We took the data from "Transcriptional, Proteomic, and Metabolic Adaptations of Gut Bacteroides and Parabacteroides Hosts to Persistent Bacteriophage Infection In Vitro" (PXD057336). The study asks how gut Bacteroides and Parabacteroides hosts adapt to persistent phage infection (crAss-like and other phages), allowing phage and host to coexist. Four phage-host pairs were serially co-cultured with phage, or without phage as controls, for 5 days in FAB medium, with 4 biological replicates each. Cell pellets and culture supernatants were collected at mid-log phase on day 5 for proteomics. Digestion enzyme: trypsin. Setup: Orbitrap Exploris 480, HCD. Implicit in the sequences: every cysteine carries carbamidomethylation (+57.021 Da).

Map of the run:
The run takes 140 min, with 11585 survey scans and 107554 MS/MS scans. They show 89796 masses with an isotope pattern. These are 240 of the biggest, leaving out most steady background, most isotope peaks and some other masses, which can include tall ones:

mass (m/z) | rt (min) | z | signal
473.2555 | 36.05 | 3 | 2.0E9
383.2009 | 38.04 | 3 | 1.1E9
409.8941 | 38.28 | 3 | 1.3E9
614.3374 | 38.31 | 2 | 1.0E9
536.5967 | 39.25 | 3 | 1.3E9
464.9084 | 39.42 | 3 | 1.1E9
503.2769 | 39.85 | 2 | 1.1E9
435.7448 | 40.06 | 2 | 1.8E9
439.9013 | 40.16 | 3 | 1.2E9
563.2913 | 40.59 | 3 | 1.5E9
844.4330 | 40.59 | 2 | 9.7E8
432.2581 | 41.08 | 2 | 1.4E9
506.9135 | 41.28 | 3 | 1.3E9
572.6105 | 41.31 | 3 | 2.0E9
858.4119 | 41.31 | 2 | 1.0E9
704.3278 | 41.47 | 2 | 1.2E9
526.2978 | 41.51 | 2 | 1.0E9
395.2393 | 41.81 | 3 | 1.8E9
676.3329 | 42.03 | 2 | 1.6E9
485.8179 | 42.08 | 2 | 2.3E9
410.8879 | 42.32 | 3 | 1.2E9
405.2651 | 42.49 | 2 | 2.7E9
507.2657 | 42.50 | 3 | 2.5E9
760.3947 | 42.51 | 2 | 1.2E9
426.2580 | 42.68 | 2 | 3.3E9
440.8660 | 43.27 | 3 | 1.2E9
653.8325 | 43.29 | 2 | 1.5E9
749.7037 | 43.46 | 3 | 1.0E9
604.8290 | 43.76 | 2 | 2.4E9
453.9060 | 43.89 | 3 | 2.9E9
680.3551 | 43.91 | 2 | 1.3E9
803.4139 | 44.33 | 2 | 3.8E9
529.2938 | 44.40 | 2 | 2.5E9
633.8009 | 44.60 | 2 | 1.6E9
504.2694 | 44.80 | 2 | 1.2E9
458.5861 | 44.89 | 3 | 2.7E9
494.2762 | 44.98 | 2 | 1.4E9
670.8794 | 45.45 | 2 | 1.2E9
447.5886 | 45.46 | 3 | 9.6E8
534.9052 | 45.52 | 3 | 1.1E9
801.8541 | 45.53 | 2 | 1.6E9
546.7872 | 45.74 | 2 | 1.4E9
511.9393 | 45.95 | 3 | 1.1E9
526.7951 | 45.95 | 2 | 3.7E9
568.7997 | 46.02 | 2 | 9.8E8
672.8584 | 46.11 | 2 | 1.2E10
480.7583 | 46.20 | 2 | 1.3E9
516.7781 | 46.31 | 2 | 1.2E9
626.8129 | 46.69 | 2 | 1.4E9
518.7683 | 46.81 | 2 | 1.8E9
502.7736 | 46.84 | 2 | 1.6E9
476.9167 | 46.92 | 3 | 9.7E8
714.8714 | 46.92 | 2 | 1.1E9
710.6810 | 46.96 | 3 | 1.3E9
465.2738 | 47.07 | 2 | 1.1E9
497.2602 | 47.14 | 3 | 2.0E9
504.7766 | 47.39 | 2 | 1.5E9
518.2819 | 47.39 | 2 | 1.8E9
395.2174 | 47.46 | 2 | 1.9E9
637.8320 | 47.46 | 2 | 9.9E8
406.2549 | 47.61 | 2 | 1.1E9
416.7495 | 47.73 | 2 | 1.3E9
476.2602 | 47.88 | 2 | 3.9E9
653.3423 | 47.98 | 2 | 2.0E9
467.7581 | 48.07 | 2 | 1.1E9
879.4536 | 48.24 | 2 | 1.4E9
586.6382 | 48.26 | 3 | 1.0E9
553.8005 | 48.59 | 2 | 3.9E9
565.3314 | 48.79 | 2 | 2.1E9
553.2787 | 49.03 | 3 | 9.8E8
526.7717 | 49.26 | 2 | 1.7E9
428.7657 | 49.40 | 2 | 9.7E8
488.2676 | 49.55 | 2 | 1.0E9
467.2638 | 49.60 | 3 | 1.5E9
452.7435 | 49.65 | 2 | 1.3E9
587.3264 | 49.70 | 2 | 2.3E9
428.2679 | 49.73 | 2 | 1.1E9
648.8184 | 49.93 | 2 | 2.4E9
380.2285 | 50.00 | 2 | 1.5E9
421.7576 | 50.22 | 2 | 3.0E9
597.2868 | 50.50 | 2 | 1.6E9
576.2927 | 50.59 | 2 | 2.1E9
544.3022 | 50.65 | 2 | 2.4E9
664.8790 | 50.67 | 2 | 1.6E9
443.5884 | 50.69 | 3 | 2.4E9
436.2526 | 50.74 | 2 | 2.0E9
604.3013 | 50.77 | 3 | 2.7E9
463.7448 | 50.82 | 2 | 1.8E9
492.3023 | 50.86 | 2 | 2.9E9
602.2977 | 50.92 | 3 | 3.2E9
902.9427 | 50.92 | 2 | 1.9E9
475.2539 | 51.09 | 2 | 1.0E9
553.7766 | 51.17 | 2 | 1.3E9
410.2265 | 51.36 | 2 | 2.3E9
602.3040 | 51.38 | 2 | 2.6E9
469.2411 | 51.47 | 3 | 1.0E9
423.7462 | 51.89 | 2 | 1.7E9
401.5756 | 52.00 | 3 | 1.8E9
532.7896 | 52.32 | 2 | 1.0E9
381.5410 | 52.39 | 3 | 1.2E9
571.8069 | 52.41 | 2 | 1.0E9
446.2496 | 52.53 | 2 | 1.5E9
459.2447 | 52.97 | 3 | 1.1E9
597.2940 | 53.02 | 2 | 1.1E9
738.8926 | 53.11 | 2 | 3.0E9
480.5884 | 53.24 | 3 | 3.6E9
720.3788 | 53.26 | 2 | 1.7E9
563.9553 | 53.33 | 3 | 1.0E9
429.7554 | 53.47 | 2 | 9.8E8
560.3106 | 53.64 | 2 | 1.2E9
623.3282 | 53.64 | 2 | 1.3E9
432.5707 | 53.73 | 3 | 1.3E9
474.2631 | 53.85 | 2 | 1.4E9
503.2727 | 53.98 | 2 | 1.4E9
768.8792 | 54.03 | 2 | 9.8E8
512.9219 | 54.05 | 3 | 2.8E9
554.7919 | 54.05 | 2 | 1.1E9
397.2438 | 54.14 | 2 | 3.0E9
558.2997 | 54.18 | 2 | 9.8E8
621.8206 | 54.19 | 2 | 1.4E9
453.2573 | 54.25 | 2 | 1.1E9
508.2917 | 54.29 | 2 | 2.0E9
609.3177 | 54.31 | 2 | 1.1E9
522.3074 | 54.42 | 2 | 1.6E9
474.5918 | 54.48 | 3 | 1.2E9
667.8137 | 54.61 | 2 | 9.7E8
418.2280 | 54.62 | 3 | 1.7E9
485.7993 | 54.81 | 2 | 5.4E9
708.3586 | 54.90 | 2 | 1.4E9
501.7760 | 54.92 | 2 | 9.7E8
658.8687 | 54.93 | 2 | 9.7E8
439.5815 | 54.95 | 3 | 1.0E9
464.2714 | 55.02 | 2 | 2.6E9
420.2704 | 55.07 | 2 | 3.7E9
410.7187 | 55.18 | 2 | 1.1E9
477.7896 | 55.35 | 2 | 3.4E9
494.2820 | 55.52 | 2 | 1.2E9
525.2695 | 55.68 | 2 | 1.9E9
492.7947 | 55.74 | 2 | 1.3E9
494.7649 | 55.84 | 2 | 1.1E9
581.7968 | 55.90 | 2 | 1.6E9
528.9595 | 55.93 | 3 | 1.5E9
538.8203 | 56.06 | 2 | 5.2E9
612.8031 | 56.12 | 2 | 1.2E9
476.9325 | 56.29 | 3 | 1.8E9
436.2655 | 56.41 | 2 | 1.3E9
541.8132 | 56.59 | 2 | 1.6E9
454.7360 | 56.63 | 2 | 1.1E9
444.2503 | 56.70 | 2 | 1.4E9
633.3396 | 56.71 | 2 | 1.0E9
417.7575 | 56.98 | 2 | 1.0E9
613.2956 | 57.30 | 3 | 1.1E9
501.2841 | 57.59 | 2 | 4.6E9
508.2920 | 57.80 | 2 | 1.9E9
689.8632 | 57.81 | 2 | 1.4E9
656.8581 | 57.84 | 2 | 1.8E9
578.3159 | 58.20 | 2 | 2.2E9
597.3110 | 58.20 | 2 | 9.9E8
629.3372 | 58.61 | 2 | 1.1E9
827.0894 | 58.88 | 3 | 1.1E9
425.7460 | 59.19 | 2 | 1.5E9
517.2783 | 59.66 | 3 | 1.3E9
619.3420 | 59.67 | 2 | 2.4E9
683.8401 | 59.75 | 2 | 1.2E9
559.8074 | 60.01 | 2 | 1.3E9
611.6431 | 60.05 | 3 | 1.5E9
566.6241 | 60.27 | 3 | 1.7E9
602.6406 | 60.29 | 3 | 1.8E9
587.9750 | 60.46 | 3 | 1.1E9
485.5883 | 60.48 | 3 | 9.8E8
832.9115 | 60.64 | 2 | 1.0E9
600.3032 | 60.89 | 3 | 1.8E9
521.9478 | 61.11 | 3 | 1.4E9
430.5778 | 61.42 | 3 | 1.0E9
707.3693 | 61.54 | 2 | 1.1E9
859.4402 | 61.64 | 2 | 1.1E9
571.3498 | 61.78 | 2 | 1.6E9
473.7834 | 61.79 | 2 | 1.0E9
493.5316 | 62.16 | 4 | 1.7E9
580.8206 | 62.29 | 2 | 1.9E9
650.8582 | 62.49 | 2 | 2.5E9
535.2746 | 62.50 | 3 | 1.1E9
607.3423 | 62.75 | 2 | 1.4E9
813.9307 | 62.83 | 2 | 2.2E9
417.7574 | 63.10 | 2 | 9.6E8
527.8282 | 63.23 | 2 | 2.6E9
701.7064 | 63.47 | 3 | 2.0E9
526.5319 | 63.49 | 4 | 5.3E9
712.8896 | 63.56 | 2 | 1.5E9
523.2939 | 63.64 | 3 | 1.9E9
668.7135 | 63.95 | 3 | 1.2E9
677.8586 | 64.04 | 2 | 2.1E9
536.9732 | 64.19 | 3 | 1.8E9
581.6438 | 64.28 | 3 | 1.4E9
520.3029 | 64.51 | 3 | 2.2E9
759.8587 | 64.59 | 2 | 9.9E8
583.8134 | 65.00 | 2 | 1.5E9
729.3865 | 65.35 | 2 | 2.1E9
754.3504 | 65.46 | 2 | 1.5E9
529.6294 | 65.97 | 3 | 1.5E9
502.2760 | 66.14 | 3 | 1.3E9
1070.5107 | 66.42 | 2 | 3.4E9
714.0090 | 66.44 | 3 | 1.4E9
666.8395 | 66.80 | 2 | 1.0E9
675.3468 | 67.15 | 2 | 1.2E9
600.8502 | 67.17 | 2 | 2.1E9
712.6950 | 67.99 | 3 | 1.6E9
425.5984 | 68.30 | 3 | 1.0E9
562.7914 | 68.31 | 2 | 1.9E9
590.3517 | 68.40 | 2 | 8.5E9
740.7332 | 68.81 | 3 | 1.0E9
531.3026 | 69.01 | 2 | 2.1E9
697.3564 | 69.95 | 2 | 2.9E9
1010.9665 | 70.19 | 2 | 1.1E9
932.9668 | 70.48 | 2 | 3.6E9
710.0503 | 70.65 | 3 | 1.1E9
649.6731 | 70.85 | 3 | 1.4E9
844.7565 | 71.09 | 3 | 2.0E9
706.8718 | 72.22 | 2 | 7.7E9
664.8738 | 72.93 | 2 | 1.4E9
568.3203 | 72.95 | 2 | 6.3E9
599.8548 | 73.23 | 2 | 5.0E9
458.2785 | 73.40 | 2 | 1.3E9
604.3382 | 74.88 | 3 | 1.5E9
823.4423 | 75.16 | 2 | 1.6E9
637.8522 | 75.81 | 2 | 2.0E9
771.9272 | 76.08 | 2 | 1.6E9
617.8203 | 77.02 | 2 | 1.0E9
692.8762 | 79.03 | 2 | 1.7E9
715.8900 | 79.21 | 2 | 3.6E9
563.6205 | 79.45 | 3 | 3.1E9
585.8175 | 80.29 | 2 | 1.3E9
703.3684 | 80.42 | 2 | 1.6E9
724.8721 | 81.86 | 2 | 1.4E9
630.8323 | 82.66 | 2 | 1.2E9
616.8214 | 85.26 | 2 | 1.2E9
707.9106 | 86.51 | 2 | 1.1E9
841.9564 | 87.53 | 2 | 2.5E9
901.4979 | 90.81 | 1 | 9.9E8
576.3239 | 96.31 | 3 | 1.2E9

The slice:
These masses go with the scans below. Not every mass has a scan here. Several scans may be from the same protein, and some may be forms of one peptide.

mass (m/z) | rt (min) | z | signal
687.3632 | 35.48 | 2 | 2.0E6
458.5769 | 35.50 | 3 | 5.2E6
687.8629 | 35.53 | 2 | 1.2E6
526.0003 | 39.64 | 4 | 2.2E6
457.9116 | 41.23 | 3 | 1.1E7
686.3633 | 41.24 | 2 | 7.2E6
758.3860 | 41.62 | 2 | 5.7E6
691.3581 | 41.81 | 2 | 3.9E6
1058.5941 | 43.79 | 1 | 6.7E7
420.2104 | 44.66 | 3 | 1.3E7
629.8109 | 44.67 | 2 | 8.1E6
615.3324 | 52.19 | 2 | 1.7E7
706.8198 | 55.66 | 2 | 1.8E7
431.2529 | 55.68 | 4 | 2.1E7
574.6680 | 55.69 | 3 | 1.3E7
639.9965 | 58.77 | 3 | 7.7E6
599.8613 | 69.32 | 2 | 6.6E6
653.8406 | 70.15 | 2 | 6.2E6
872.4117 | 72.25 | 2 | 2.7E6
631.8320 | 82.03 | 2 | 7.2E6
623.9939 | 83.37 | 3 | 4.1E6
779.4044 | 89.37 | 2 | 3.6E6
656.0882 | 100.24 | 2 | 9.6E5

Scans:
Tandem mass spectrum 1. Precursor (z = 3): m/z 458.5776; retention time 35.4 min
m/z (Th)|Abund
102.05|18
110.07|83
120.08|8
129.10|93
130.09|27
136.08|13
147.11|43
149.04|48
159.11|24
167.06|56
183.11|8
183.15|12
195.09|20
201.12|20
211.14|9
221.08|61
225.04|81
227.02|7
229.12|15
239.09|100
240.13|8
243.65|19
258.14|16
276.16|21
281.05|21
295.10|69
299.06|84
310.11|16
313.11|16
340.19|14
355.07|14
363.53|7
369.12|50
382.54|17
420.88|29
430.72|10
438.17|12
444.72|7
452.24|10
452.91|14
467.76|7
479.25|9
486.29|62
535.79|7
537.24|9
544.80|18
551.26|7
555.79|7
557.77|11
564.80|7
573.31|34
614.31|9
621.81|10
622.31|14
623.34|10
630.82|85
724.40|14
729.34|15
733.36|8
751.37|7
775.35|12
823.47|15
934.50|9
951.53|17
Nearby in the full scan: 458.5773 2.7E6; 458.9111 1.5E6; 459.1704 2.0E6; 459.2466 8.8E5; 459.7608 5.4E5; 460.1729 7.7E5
Shortlist:
1) IDGHQVTHPIEK (secure)
Peaks accounted for: {"imm E": 102.05, "imm H": 110.07, "y1-H2O": 129.10, "y1-NH3": 130.09, "y1": 147.11, "a2": 201.12, "b2": 229.12, "y4²⁺": 243.65, "a3": 258.14, "y2": 276.16, "internal-DGH": 310.11, "internal-PIE": 340.19, "y9³⁺": 363.53, "y10³⁺": 382.54, "y11³⁺": 420.88, "internal-DGHQ": 438.17, "b8²⁺": 444.72, "y8-NH3²⁺": 467.76, "y4": 486.29, "y9-H2O²⁺": 535.79, "y9²⁺": 544.80, "b5": 551.26, "y10-NH3²⁺": 564.80, "y10²⁺": 573.31, "b11²⁺": 614.31, "y11-H2O²⁺": 621.81, "y11-NH3²⁺": 622.31, "y11²⁺": 630.82, "y6": 724.40, "b7-H2O": 733.36, "b7": 751.37, "y7": 823.47, "y8-NH3": 934.50, "y8": 951.53}

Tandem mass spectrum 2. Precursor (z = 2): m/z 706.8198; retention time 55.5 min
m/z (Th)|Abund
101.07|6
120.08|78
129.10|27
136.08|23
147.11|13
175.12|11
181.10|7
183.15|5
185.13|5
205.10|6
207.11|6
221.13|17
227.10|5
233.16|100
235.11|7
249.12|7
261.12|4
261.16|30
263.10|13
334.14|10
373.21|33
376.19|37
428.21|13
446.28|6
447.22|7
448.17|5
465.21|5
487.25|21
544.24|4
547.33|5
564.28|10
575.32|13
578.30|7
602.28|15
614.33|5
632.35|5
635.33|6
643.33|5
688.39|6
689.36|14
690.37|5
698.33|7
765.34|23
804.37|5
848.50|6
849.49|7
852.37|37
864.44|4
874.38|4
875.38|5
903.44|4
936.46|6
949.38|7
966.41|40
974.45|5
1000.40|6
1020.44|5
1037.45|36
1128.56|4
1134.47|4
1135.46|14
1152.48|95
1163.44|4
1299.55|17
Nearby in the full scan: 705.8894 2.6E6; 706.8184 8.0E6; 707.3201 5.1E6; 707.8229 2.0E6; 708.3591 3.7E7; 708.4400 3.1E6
Shortlist:
1) IFDMWTGDWNK (secure)
Peaks accounted for: {"imm F": 120.08, "y1-H2O": 129.10, "y1": 147.11, "a2": 233.16, "internal-FD-CO": 235.11, "b2": 261.16, "internal-FD": 263.10, "b3": 376.19, "b8": 966.41, "y8-NH3": 1020.44, "y8": 1037.45, "b9-H2O": 1134.47, "y9-NH3": 1135.46, "b9": 1152.48, "y10": 1299.55}

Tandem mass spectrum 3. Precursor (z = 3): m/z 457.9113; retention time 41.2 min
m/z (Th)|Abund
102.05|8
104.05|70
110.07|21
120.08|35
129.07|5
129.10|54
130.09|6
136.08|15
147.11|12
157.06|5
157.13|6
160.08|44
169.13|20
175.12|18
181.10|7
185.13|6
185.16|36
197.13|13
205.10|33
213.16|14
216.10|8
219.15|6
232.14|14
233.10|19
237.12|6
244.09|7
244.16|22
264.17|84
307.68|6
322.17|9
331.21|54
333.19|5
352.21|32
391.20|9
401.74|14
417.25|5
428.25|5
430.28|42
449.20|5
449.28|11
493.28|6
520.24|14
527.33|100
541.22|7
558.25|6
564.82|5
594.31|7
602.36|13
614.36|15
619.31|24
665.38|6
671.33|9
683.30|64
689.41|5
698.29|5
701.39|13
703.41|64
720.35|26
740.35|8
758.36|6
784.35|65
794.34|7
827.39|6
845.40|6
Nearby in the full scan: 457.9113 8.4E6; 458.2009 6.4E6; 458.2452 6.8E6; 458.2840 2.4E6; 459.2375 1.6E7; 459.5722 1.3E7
Shortlist:
1) NEKEGLSSPVVGR (secure)
Peaks accounted for: {"imm E": 102.05, "y1": 175.12, "a2": 216.10, "y2": 232.14, "b2": 244.09, "y5²⁺": 264.17, "y6²⁺": 307.68, "y3": 331.21, "y4": 430.28, "y5": 527.33, "b5": 558.25, "y11²⁺": 564.82, "y6": 614.36, "b6": 671.33, "y7": 701.39, "b7-H2O": 740.35, "b7": 758.36, "b8-H2O": 827.39, "b8": 845.40}
Likely also present: MTYEM(ox)PK, 2+, precursor 458.20. Ions: y1 147.11, b2 233.10, y2 244.16, y3 391.20, y4 520.24, y5 683.30, y6 784.35

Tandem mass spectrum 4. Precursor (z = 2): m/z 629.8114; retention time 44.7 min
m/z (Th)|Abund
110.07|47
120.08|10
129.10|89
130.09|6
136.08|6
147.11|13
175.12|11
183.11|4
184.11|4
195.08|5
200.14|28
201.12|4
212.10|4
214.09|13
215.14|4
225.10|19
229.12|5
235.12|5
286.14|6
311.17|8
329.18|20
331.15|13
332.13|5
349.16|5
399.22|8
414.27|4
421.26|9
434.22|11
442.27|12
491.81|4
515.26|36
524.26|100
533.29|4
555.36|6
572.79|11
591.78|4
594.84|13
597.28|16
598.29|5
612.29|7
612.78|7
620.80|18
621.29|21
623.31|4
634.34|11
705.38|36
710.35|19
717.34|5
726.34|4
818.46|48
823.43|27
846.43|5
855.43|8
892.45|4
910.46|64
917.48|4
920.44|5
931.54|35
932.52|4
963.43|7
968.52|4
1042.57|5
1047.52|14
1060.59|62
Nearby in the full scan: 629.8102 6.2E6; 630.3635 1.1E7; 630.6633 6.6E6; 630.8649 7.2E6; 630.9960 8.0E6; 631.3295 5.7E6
Shortlist:
1) NPHSISSDFVR (secure)
Peaks accounted for: {"imm H": 110.07, "imm F": 120.08, "y1": 175.12, "internal-SI-H2O": 183.11, "a2": 184.11, "b2-NH3": 195.08, "internal-SI": 201.12, "b2": 212.10, "internal-HS": 225.10, "internal-PH": 235.12, "b3-H2O": 331.15, "b3-NH3": 332.13, "b3": 349.16, "y3": 421.26, "y9-H2O²⁺": 515.26, "y9²⁺": 524.26, "y10²⁺": 572.79, "p-H2O²⁺": 620.80, "p-NH3²⁺": 621.29, "y5": 623.31, "y6": 710.35, "y7": 823.43, "y8-H2O": 892.45, "y8": 910.46, "y9": 1047.52}
Likely also present: AKEIIATVSAEK, 2+, precursor 630.36. Ions: y1 147.11, b2 200.14, b3 329.18, y4 434.22, b4 442.27, y5 533.29, y6 634.34, y7 705.38, y8 818.46, y9 931.54, y10 1060.59

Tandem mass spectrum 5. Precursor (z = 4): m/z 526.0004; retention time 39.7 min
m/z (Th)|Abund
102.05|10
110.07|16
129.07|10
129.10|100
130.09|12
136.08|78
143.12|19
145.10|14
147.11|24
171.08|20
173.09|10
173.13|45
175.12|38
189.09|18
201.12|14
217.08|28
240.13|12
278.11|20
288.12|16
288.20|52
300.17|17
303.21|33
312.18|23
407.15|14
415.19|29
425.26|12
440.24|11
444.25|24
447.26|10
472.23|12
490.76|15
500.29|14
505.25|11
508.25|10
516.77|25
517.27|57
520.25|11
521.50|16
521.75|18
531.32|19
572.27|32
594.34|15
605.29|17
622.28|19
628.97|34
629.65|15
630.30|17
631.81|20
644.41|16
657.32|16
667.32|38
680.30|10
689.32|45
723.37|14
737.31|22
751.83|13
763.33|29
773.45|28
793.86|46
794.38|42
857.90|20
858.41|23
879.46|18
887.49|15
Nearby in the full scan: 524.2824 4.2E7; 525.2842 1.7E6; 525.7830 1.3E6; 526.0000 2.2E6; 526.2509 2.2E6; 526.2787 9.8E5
Shortlist:
1) TDAVKLDDDREEDSSLHR (secure)
Peaks accounted for: {"imm E": 102.05, "imm H": 110.07, "y1": 175.12, "a2": 189.09, "b2": 217.08, "b3": 288.12, "y5²⁺": 300.17, "y2": 312.18, "y10³⁺": 415.19, "y3": 425.26, "p-H2O⁴⁺": 521.50, "p-NH3⁴⁺": 521.75, "y14³⁺": 572.27, "y15³⁺": 605.29, "y10²⁺": 622.28, "y16³⁺": 628.97, "y17³⁺": 667.32, "y12²⁺": 737.31, "b13²⁺": 751.83, "y13²⁺": 793.86, "y14²⁺": 857.90, "b8": 858.41}
Likely also present: YNEILDKR, 2+, precursor 525.78. Ions: b2 278.11, y2 303.21, b3 407.15, y4 531.32, y6 773.45, y7 887.49

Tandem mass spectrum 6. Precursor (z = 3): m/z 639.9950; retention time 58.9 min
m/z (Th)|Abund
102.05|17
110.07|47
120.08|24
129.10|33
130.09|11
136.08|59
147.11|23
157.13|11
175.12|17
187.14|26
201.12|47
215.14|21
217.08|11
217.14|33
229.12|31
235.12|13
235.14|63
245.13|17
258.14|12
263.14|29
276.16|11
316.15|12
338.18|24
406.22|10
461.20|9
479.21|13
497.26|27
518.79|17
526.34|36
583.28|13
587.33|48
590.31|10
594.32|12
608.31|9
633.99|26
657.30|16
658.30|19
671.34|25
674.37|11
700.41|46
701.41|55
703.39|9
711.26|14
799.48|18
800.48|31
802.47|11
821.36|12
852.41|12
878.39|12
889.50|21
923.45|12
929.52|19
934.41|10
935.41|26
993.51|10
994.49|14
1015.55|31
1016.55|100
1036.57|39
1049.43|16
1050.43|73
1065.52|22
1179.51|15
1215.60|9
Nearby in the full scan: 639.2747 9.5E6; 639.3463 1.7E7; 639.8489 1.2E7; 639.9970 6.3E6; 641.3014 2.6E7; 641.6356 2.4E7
Shortlist:
1) HPQNIIFAADHGIVEEK (probable)
Peaks accounted for: {"imm E": 102.05, "imm H": 110.07, "imm F": 120.08, "y1-H2O": 129.10, "y1-NH3": 130.09, "y1": 147.11, "b2": 235.12, "y2-H2O": 258.14, "y2": 276.16, "y7²⁺": 406.22, "b5": 590.31, "y16³⁺": 594.32, "y11²⁺": 608.31, "p-H2O³⁺": 633.99, "y6": 674.37, "b6": 703.39, "y11": 1215.60}
Likely also present: VYSEVIGNIQR, 2+, precursor 639.35. Ions: y1 175.12, b2 263.14, b4 479.21, y5 587.33, y6 700.41, y7 799.48, y9 1015.55

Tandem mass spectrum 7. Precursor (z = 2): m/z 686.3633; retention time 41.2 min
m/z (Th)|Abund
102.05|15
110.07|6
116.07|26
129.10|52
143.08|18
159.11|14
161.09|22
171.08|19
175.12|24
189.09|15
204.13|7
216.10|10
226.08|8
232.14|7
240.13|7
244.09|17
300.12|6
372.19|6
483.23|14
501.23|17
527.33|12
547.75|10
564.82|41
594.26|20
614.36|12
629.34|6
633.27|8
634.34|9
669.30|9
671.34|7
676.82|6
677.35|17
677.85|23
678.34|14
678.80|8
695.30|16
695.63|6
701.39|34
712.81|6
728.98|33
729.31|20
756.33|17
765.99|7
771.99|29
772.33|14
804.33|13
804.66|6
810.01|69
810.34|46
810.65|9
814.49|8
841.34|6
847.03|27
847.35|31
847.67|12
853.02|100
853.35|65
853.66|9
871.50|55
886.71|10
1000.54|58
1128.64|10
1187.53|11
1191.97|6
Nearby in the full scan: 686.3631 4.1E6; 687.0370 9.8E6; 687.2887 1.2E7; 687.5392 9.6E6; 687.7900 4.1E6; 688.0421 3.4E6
The same neutral mass as scan 3, at another charge and at about the same time. Shared peaks include that scan's b2, b6, y1, y2, y5, y6, y7 and y11²⁺.
Shortlist:
1) NEKEGLSSPVVGR (secure)
Peaks accounted for: {"imm E": 102.05, "y1": 175.12, "a2": 216.10, "b2-H2O": 226.08, "y2": 232.14, "b2": 244.09, "b3": 372.19, "b4": 501.23, "y5": 527.33, "y11²⁺": 564.82, "y6": 614.36, "y12²⁺": 629.34, "b6": 671.34, "p-NH3²⁺": 677.85, "y7": 701.39, "y9": 871.50, "y10": 1000.54, "y11": 1128.64}

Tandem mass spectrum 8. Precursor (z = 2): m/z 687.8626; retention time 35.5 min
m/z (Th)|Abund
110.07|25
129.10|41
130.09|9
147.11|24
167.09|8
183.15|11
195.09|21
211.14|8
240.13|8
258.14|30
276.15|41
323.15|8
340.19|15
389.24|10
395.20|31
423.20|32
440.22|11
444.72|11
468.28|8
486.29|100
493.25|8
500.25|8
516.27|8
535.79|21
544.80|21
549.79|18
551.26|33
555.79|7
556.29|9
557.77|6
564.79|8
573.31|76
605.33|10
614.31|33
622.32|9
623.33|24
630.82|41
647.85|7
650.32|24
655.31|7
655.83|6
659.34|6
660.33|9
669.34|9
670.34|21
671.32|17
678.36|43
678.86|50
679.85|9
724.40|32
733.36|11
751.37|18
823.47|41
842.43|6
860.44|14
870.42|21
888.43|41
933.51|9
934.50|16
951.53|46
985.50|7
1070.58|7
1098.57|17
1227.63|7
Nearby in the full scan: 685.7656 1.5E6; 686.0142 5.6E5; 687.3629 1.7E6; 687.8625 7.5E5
Shortlist:
1) IDGHQVTHPIEK isolated at M+1 (secure)
Peaks accounted for: {"imm H": 110.07, "y1-H2O": 129.10, "y1-NH3": 130.09, "y1": 147.11, "internal-GH-CO": 167.09, "internal-PI-CO": 183.15, "internal-GH": 195.09, "internal-PI": 211.14, "a3": 258.14, "y2": 276.15, "internal-GHQ": 323.15, "internal-PIE": 340.19, "y3": 389.24, "a4": 395.20, "b4": 423.20, "b8²⁺": 444.72, "y4-H2O": 468.28, "y4": 486.29, "b9²⁺": 493.25, "y9-H2O²⁺": 535.79, "y9²⁺": 544.80, "b10²⁺": 549.79, "b5": 551.26, "y10-NH3²⁺": 564.79, "y10²⁺": 573.31, "b11²⁺": 614.31, "y11²⁺": 630.82, "b6": 650.32, "p-H2O²⁺": 678.36, "p-H2O²⁺ 13C": 678.86, "y6": 724.40, "b7-H2O": 733.36, "b7": 751.37, "y7": 823.47, "a8": 860.44, "b8-H2O": 870.42, "b8": 888.43, "y8-H2O": 933.51, "y8-NH3": 934.50, "y8": 951.53, "y9-H2O": 1070.58, "b10": 1098.57}

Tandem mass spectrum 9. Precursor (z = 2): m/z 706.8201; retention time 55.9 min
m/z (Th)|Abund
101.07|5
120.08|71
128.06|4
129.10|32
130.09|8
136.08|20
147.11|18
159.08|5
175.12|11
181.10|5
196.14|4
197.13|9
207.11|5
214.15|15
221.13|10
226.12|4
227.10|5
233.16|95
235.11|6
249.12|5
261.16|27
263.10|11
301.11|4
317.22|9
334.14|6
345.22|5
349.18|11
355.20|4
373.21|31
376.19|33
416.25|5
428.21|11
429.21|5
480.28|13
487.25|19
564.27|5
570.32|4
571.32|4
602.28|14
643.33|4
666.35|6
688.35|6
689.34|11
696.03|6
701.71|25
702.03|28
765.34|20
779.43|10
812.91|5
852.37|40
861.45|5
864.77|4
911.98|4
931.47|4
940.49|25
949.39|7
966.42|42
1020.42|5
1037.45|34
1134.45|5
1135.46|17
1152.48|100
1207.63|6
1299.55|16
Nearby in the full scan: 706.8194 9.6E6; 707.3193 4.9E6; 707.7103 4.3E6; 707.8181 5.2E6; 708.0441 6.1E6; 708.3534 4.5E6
Same precursor as scan 2 and at about the same time. Shared peaks include scan 2's b2, b3, b8, b9, y1, y8 and y10.
Shortlist:
1) IFDMWTGDWNK (secure)
Peaks accounted for: {"imm F": 120.08, "y1-H2O": 129.10, "y1-NH3": 130.09, "y1": 147.11, "internal-TG": 159.08, "a2": 233.16, "internal-FD-CO": 235.11, "b2": 261.16, "internal-FD": 263.10, "b3": 376.19, "b8": 966.42, "y8-NH3": 1020.42, "y8": 1037.45, "y9-NH3": 1135.46, "b9": 1152.48, "y10": 1299.55}
Likely also present: QIGTGDKTIANDKLADYGLK, 3+, precursor 707.71. Ions: y3 317.22, y6 666.35, y7 779.43, y11 1207.63

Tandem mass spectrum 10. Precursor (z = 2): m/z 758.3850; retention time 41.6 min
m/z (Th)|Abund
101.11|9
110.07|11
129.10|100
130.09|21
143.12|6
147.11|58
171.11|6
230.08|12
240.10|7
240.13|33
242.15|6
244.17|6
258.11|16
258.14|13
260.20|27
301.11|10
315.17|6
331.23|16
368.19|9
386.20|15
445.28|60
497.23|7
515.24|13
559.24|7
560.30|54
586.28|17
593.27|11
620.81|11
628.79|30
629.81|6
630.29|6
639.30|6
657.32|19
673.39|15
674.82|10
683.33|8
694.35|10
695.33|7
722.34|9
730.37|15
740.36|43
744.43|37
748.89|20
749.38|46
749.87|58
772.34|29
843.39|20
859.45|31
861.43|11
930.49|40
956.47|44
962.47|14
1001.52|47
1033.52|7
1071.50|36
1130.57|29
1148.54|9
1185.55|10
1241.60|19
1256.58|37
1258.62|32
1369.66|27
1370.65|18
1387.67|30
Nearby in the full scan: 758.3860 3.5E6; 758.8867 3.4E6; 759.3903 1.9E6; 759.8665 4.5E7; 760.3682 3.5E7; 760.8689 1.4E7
Shortlist: no confident match

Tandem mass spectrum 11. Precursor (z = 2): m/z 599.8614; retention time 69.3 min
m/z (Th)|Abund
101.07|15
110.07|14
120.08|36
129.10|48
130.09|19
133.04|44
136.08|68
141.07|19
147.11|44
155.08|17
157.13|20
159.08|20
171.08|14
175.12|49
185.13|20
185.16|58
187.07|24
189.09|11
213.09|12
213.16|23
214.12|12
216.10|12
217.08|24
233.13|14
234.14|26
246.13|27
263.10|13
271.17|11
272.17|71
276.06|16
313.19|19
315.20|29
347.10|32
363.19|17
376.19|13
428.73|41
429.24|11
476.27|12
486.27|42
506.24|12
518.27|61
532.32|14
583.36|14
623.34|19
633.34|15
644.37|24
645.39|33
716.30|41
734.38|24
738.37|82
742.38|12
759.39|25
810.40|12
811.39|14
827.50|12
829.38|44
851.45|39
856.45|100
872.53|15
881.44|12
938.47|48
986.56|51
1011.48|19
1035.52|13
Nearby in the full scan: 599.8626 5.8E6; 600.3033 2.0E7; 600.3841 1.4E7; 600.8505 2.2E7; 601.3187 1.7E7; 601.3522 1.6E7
Shortlist:
1) VINNLLSNAIK (secure)
Peaks accounted for: {"y1-H2O": 129.10, "y1-NH3": 130.09, "y1": 147.11, "a2": 185.16, "b2": 213.16, "y5": 532.32, "y6": 645.39, "b8-NH3": 851.45, "y8": 872.53, "y9": 986.56}
Likely also present: ADCIDFLESK, 2+, precursor 599.28. Ions: b2 187.07, y2 234.14, b3 347.10, y3 363.19, y4 476.27, y5 623.34, y6 738.37, y8 1011.48

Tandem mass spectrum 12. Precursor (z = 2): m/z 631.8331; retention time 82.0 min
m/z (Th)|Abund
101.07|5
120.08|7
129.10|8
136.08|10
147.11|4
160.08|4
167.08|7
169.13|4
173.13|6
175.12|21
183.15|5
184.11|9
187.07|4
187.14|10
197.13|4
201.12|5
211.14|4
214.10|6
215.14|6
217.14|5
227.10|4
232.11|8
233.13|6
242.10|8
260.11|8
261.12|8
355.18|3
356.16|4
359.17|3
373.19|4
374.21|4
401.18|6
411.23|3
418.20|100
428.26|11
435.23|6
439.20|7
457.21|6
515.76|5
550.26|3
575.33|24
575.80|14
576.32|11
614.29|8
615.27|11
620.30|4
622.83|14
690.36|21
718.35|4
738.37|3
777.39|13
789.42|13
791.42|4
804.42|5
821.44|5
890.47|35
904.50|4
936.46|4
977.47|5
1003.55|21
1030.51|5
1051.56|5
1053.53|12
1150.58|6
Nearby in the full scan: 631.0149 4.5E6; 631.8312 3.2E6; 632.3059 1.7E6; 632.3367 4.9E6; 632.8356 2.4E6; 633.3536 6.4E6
Shortlist:
1) QMLTVDFPVGR (secure)
Peaks accounted for: {"a1": 101.07, "imm F": 120.08, "y1": 175.12, "a2": 232.11, "b2-H2O": 242.10, "b2": 260.11, "b3-H2O": 355.18, "b3-NH3": 356.16, "b3": 373.19, "y4": 428.26, "b4-NH3": 457.21, "y5": 575.33, "p-H2O²⁺": 622.83, "y6": 690.36, "y7": 789.42, "y8": 890.47, "y9": 1003.55}

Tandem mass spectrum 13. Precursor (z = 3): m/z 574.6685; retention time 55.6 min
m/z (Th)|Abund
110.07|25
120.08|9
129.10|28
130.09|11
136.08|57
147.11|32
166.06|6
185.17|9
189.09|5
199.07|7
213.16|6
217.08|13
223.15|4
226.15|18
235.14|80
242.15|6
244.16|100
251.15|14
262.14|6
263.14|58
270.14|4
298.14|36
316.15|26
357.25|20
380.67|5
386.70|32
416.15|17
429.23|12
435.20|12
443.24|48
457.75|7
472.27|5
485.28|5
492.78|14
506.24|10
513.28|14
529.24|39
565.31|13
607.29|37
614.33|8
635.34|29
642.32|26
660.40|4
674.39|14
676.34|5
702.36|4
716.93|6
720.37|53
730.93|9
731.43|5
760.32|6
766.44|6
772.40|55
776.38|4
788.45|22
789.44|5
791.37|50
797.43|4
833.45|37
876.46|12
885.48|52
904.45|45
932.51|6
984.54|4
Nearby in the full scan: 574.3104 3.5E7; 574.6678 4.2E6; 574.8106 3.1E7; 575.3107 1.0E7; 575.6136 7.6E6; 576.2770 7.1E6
Shortlist:
1) IVRPDESIRPALIDK (probable)
Peaks accounted for: {"y1-H2O": 129.10, "y1-NH3": 130.09, "y1": 147.11, "a2": 185.17, "b2": 213.16, "y2": 262.14, "b12²⁺": 674.39, "b13²⁺": 730.93, "b14²⁺": 788.45, "b7": 797.43}
Likely also present: YVIHYDIPK, 2+, precursor 574.31. Ions: y2 244.16, b2 263.14, y3 357.25, b4 513.28, y5 635.34, y6 772.40, b6 791.37, y7 885.48, b7 904.45

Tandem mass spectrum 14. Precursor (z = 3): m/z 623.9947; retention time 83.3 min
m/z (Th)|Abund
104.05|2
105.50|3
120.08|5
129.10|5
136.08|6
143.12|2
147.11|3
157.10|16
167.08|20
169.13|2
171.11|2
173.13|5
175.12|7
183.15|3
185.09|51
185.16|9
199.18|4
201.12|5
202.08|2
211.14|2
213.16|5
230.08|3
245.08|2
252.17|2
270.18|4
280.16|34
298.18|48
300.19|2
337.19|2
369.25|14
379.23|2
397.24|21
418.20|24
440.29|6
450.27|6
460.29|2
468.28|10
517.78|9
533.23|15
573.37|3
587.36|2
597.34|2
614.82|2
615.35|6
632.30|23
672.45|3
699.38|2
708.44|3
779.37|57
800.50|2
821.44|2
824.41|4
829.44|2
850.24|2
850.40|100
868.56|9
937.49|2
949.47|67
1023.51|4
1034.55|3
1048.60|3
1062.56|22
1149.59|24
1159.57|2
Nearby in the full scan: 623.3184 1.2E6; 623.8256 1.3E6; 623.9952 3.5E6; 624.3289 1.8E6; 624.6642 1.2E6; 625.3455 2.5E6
Shortlist:
1) NDFNTCHIPVVLLTAR (probable)
Peaks accounted for: {"imm F": 120.08, "y1": 175.12, "a2": 202.08, "b2": 230.08, "y4": 460.29, "y5": 573.37, "y6": 672.45, "y8": 868.56}

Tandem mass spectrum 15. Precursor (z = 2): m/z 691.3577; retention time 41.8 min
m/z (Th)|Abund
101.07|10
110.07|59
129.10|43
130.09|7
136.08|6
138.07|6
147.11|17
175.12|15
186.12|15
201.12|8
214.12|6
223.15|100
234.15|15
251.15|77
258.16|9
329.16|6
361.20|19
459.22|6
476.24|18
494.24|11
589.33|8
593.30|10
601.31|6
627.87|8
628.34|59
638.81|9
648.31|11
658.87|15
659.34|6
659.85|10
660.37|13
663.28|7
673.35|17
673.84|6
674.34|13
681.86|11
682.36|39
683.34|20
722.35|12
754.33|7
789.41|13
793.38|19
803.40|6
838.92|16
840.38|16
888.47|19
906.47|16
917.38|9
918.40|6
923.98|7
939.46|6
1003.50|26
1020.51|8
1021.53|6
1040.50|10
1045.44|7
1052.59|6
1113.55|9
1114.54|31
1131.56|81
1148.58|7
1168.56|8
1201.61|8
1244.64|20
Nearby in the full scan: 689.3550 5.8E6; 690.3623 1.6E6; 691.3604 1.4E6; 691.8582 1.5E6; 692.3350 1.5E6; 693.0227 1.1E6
Shortlist:
1) HIQDVEALNQSK (secure)
Peaks accounted for: {"imm Q": 101.07, "imm H": 110.07, "y1-H2O": 129.10, "y1-NH3": 130.09, "y1": 147.11, "a2": 223.15, "y2": 234.15, "b2": 251.15, "b3-H2O": 361.20, "y4-NH3": 459.22, "y4": 476.24, "b4": 494.24, "y5": 589.33, "b5": 593.30, "y6": 660.37, "p-H2O²⁺": 682.36, "b6": 722.35, "y7": 789.41, "b7": 793.38, "y8": 888.47, "b8": 906.47, "y9": 1003.50, "b9": 1020.51, "y10-H2O": 1113.55, "y10-NH3": 1114.54, "y10": 1131.56, "b10": 1148.58, "y11": 1244.64}
Likely also present: NVQTVSYETQGR, 2+, precursor 691.34. Ions: y1 175.12, b2 214.12, y7 840.38, y8 939.46, y9 1040.50, y10 1168.56

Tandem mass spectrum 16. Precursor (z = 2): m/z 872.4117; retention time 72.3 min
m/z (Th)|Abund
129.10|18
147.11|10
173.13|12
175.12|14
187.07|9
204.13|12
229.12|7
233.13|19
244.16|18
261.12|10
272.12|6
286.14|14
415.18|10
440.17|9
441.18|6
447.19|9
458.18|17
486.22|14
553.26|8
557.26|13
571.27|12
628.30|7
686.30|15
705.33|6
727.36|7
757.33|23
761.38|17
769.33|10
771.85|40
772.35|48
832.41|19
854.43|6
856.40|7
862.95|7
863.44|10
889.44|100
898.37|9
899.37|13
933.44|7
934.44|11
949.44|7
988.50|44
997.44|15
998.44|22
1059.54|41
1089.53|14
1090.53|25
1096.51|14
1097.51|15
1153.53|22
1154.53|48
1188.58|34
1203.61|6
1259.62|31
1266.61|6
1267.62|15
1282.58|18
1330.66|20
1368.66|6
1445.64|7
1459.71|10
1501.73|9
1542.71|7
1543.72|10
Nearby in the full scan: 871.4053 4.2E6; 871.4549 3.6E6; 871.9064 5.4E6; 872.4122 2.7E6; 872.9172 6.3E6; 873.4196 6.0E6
Shortlist: unknown
Seems to contain ions of: DAVEAAEAVGATQDELR, 2+, precursor 872.92. Ions: y1 175.12, b2 187.07, b3 286.14, b4 415.18, b5 486.22, b6 557.26, b7 686.30, b8 757.33, y6 761.38, y7 832.41, b9 856.40, y8 889.44, y9 988.50, y10 1059.54, y11 1188.58, y12 1259.62, y13 1330.66

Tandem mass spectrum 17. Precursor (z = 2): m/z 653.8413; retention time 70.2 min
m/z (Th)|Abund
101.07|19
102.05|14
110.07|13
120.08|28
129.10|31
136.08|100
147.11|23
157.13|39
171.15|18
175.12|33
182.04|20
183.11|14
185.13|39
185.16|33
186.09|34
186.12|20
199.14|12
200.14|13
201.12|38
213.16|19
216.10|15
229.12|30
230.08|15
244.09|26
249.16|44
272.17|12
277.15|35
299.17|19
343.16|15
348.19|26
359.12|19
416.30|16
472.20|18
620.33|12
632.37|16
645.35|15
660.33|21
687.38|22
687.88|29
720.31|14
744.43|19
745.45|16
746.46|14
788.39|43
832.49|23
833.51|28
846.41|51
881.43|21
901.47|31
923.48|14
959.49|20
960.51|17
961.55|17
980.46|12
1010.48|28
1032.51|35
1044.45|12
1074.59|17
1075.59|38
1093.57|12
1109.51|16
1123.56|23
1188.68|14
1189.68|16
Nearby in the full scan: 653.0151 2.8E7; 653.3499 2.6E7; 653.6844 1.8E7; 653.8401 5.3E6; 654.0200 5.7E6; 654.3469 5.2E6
Shortlist:
1) LAYLWDAQQAK (secure)
Peaks accounted for: {"imm Q": 101.07, "y1-H2O": 129.10, "imm Y": 136.08, "y1": 147.11, "a2": 157.13, "b2": 185.13, "y2-H2O": 200.14, "y2-NH3": 201.12, "b3": 348.19, "y6": 660.33, "y7": 846.41, "y8": 959.49}
Likely also present: ALIENFVETGSK, 2+, precursor 654.35. Ions: y6 620.33, y8 881.43, y9 1010.48, y10 1123.56

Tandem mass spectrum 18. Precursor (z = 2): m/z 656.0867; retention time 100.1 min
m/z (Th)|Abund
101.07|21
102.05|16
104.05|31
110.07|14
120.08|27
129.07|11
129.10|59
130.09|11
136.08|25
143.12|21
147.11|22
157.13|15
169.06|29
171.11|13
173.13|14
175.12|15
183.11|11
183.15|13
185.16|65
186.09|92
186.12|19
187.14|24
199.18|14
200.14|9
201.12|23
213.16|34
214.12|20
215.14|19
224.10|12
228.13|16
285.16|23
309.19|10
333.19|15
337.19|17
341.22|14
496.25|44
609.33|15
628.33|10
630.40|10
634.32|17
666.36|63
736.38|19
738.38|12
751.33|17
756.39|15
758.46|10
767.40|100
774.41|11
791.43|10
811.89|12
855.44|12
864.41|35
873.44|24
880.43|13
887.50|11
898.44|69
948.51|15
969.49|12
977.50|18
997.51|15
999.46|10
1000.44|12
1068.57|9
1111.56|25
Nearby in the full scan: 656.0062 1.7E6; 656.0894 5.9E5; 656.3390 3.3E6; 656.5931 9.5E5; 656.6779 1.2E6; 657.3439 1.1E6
Shortlist: unknown
Seems to contain ions of: GQVTELGAVNVMTGIYTGR, 3+, precursor 656.00. Ions: y1 175.12, b2 186.09, b3 285.16, y3 333.19, y4 496.25, y5 609.33, b6 628.33, y6 666.36, b8 756.39, y7 767.40, y8 898.44, y9 997.51, b11 1068.57, y10 1111.56

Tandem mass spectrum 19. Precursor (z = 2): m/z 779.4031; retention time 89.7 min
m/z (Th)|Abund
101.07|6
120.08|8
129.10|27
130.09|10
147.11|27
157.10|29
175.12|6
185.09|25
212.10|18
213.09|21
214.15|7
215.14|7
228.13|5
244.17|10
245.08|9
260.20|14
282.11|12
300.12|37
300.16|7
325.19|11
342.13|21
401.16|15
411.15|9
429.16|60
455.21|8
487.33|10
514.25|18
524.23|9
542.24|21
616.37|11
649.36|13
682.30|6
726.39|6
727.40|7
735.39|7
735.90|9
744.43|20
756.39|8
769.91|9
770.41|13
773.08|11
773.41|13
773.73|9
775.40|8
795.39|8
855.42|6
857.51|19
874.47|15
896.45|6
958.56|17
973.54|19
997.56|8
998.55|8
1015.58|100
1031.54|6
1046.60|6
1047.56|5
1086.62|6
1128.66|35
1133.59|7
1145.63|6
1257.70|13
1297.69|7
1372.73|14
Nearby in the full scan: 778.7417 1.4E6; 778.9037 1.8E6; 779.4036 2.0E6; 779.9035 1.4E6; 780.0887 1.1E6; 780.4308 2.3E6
Shortlist:
1) EMPNIVVSDVVMPK (probable)
Peaks accounted for: {"y1-H2O": 129.10, "y1-NH3": 130.09, "y1": 147.11, "y2": 244.17, "y12²⁺": 649.36, "p-H2O²⁺": 770.41, "y7": 775.40, "y8": 874.47, "y9": 973.54, "y10": 1086.62}

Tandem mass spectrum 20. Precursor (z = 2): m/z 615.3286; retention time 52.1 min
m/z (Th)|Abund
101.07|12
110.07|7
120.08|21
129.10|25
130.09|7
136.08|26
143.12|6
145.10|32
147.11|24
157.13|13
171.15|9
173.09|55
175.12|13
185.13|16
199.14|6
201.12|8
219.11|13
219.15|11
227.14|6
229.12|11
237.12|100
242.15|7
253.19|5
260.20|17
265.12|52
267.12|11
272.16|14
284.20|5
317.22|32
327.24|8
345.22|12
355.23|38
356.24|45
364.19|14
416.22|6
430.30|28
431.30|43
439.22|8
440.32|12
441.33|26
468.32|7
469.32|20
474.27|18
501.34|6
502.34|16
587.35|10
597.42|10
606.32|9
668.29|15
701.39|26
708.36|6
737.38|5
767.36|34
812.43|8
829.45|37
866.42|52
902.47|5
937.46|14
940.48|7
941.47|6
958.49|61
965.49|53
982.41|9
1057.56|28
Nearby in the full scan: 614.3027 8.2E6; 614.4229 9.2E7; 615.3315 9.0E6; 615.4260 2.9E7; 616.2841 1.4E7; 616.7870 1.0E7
Shortlist:
1) TAVEQNIEGLR (secure)
Peaks accounted for: {"imm Q": 101.07, "a2": 145.10, "b2": 173.09, "y1": 175.12, "b3": 272.16, "y3": 345.22, "y4": 474.27, "y5": 587.35, "p-H2O²⁺": 606.32, "y6": 701.39, "y7-NH3": 812.43, "y7": 829.45, "y8-H2O": 940.48, "y8-NH3": 941.47, "y8": 958.49, "y9": 1057.56}
Likely also present: TYVVVNDYEK, 2+, precursor 615.30. Ions: y1 147.11, b2 265.12, b3 364.19, y3 439.22, y5 668.29, y6 767.36, y7 866.42, y8 965.49

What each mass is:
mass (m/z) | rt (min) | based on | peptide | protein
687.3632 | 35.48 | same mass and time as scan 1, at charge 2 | IDGHQVTHPIEK | histidine kinase (A0A6N2X0Z3)
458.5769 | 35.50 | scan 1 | IDGHQVTHPIEK | histidine kinase (A0A6N2X0Z3)
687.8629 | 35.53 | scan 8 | IDGHQVTHPIEK isolated at M+1 | histidine kinase (A0A6N2X0Z3)
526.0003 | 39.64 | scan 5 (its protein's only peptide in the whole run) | TDAVKLDDDREEDSSLHR | SLC13/DASS family transporter (A0AAQ0RSQ5) (rests on one peptide)
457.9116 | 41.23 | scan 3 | NEKEGLSSPVVGR | histidine kinase (A0A6N2X0Z3)
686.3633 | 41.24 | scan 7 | NEKEGLSSPVVGR | histidine kinase (A0A6N2X0Z3)
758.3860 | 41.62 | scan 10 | unknown | -
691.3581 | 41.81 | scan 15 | HIQDVEALNQSK | histidine kinase (A0A6N2X0Z3)
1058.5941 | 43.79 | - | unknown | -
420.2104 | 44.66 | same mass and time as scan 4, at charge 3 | NPHSISSDFVR | histidine kinase (A0A6N2X0Z3)
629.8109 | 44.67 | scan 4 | NPHSISSDFVR | histidine kinase (A0A6N2X0Z3)
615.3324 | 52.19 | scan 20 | TAVEQNIEGLR | histidine kinase (A0A6N2X0Z3)
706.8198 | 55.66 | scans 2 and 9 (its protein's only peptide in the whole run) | IFDMWTGDWNK | Bacterial surface antigen (D15) domain-containing protein (A0AAW6FB05) (rests on one peptide)
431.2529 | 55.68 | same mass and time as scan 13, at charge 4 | IVRPDESIRPALIDK | cobT
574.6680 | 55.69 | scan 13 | IVRPDESIRPALIDK | cobT
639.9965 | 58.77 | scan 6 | HPQNIIFAADHGIVEEK | cobT
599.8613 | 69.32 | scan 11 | VINNLLSNAIK | histidine kinase (A0A6N2X0Z3)
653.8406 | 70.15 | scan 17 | LAYLWDAQQAK | DUF3316 domain-containing protein (A0A6N2X4K1)
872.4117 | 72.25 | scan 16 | unknown | -
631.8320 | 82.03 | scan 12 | QMLTVDFPVGR | DUF3316 domain-containing protein (A0A6N2X4K1)
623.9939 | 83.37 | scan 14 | NDFNTCHIPVVLLTAR | histidine kinase (A0A6N2X0Z3)
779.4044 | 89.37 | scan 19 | EMPNIVVSDVVMPK | histidine kinase (A0A6N2X0Z3)
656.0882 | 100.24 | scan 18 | unknown | -

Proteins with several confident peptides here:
- Scans 1, 3, 4, 7, 8, 11, 14, 15, 19 and 20: 8 peptides of histidine kinase (todS_25, A0A6N2X0Z3, Bacteroides intestinalis). These scans cover residues 187-198, 239-249, 333-345, 813-824, 943-953, 1135-1148 and 1160-1186 of its 1357 residues.
- Scans 6 and 13: 2 peptides of Nicotinate-nucleotide--dimethylbenzimidazole phosphoribosyltransferase (cobT, A0A6N2U960, Bacteroides intestinalis). These scans cover residues 6-20 and 54-70 of its 345 residues.
- Scans 12 and 17: 2 peptides of DUF3316 domain-containing protein (BILFYP9_04216, A0A6N2X4K1, Bacteroides intestinalis). These scans cover residues 232-242 and 247-257 of its 287 residues.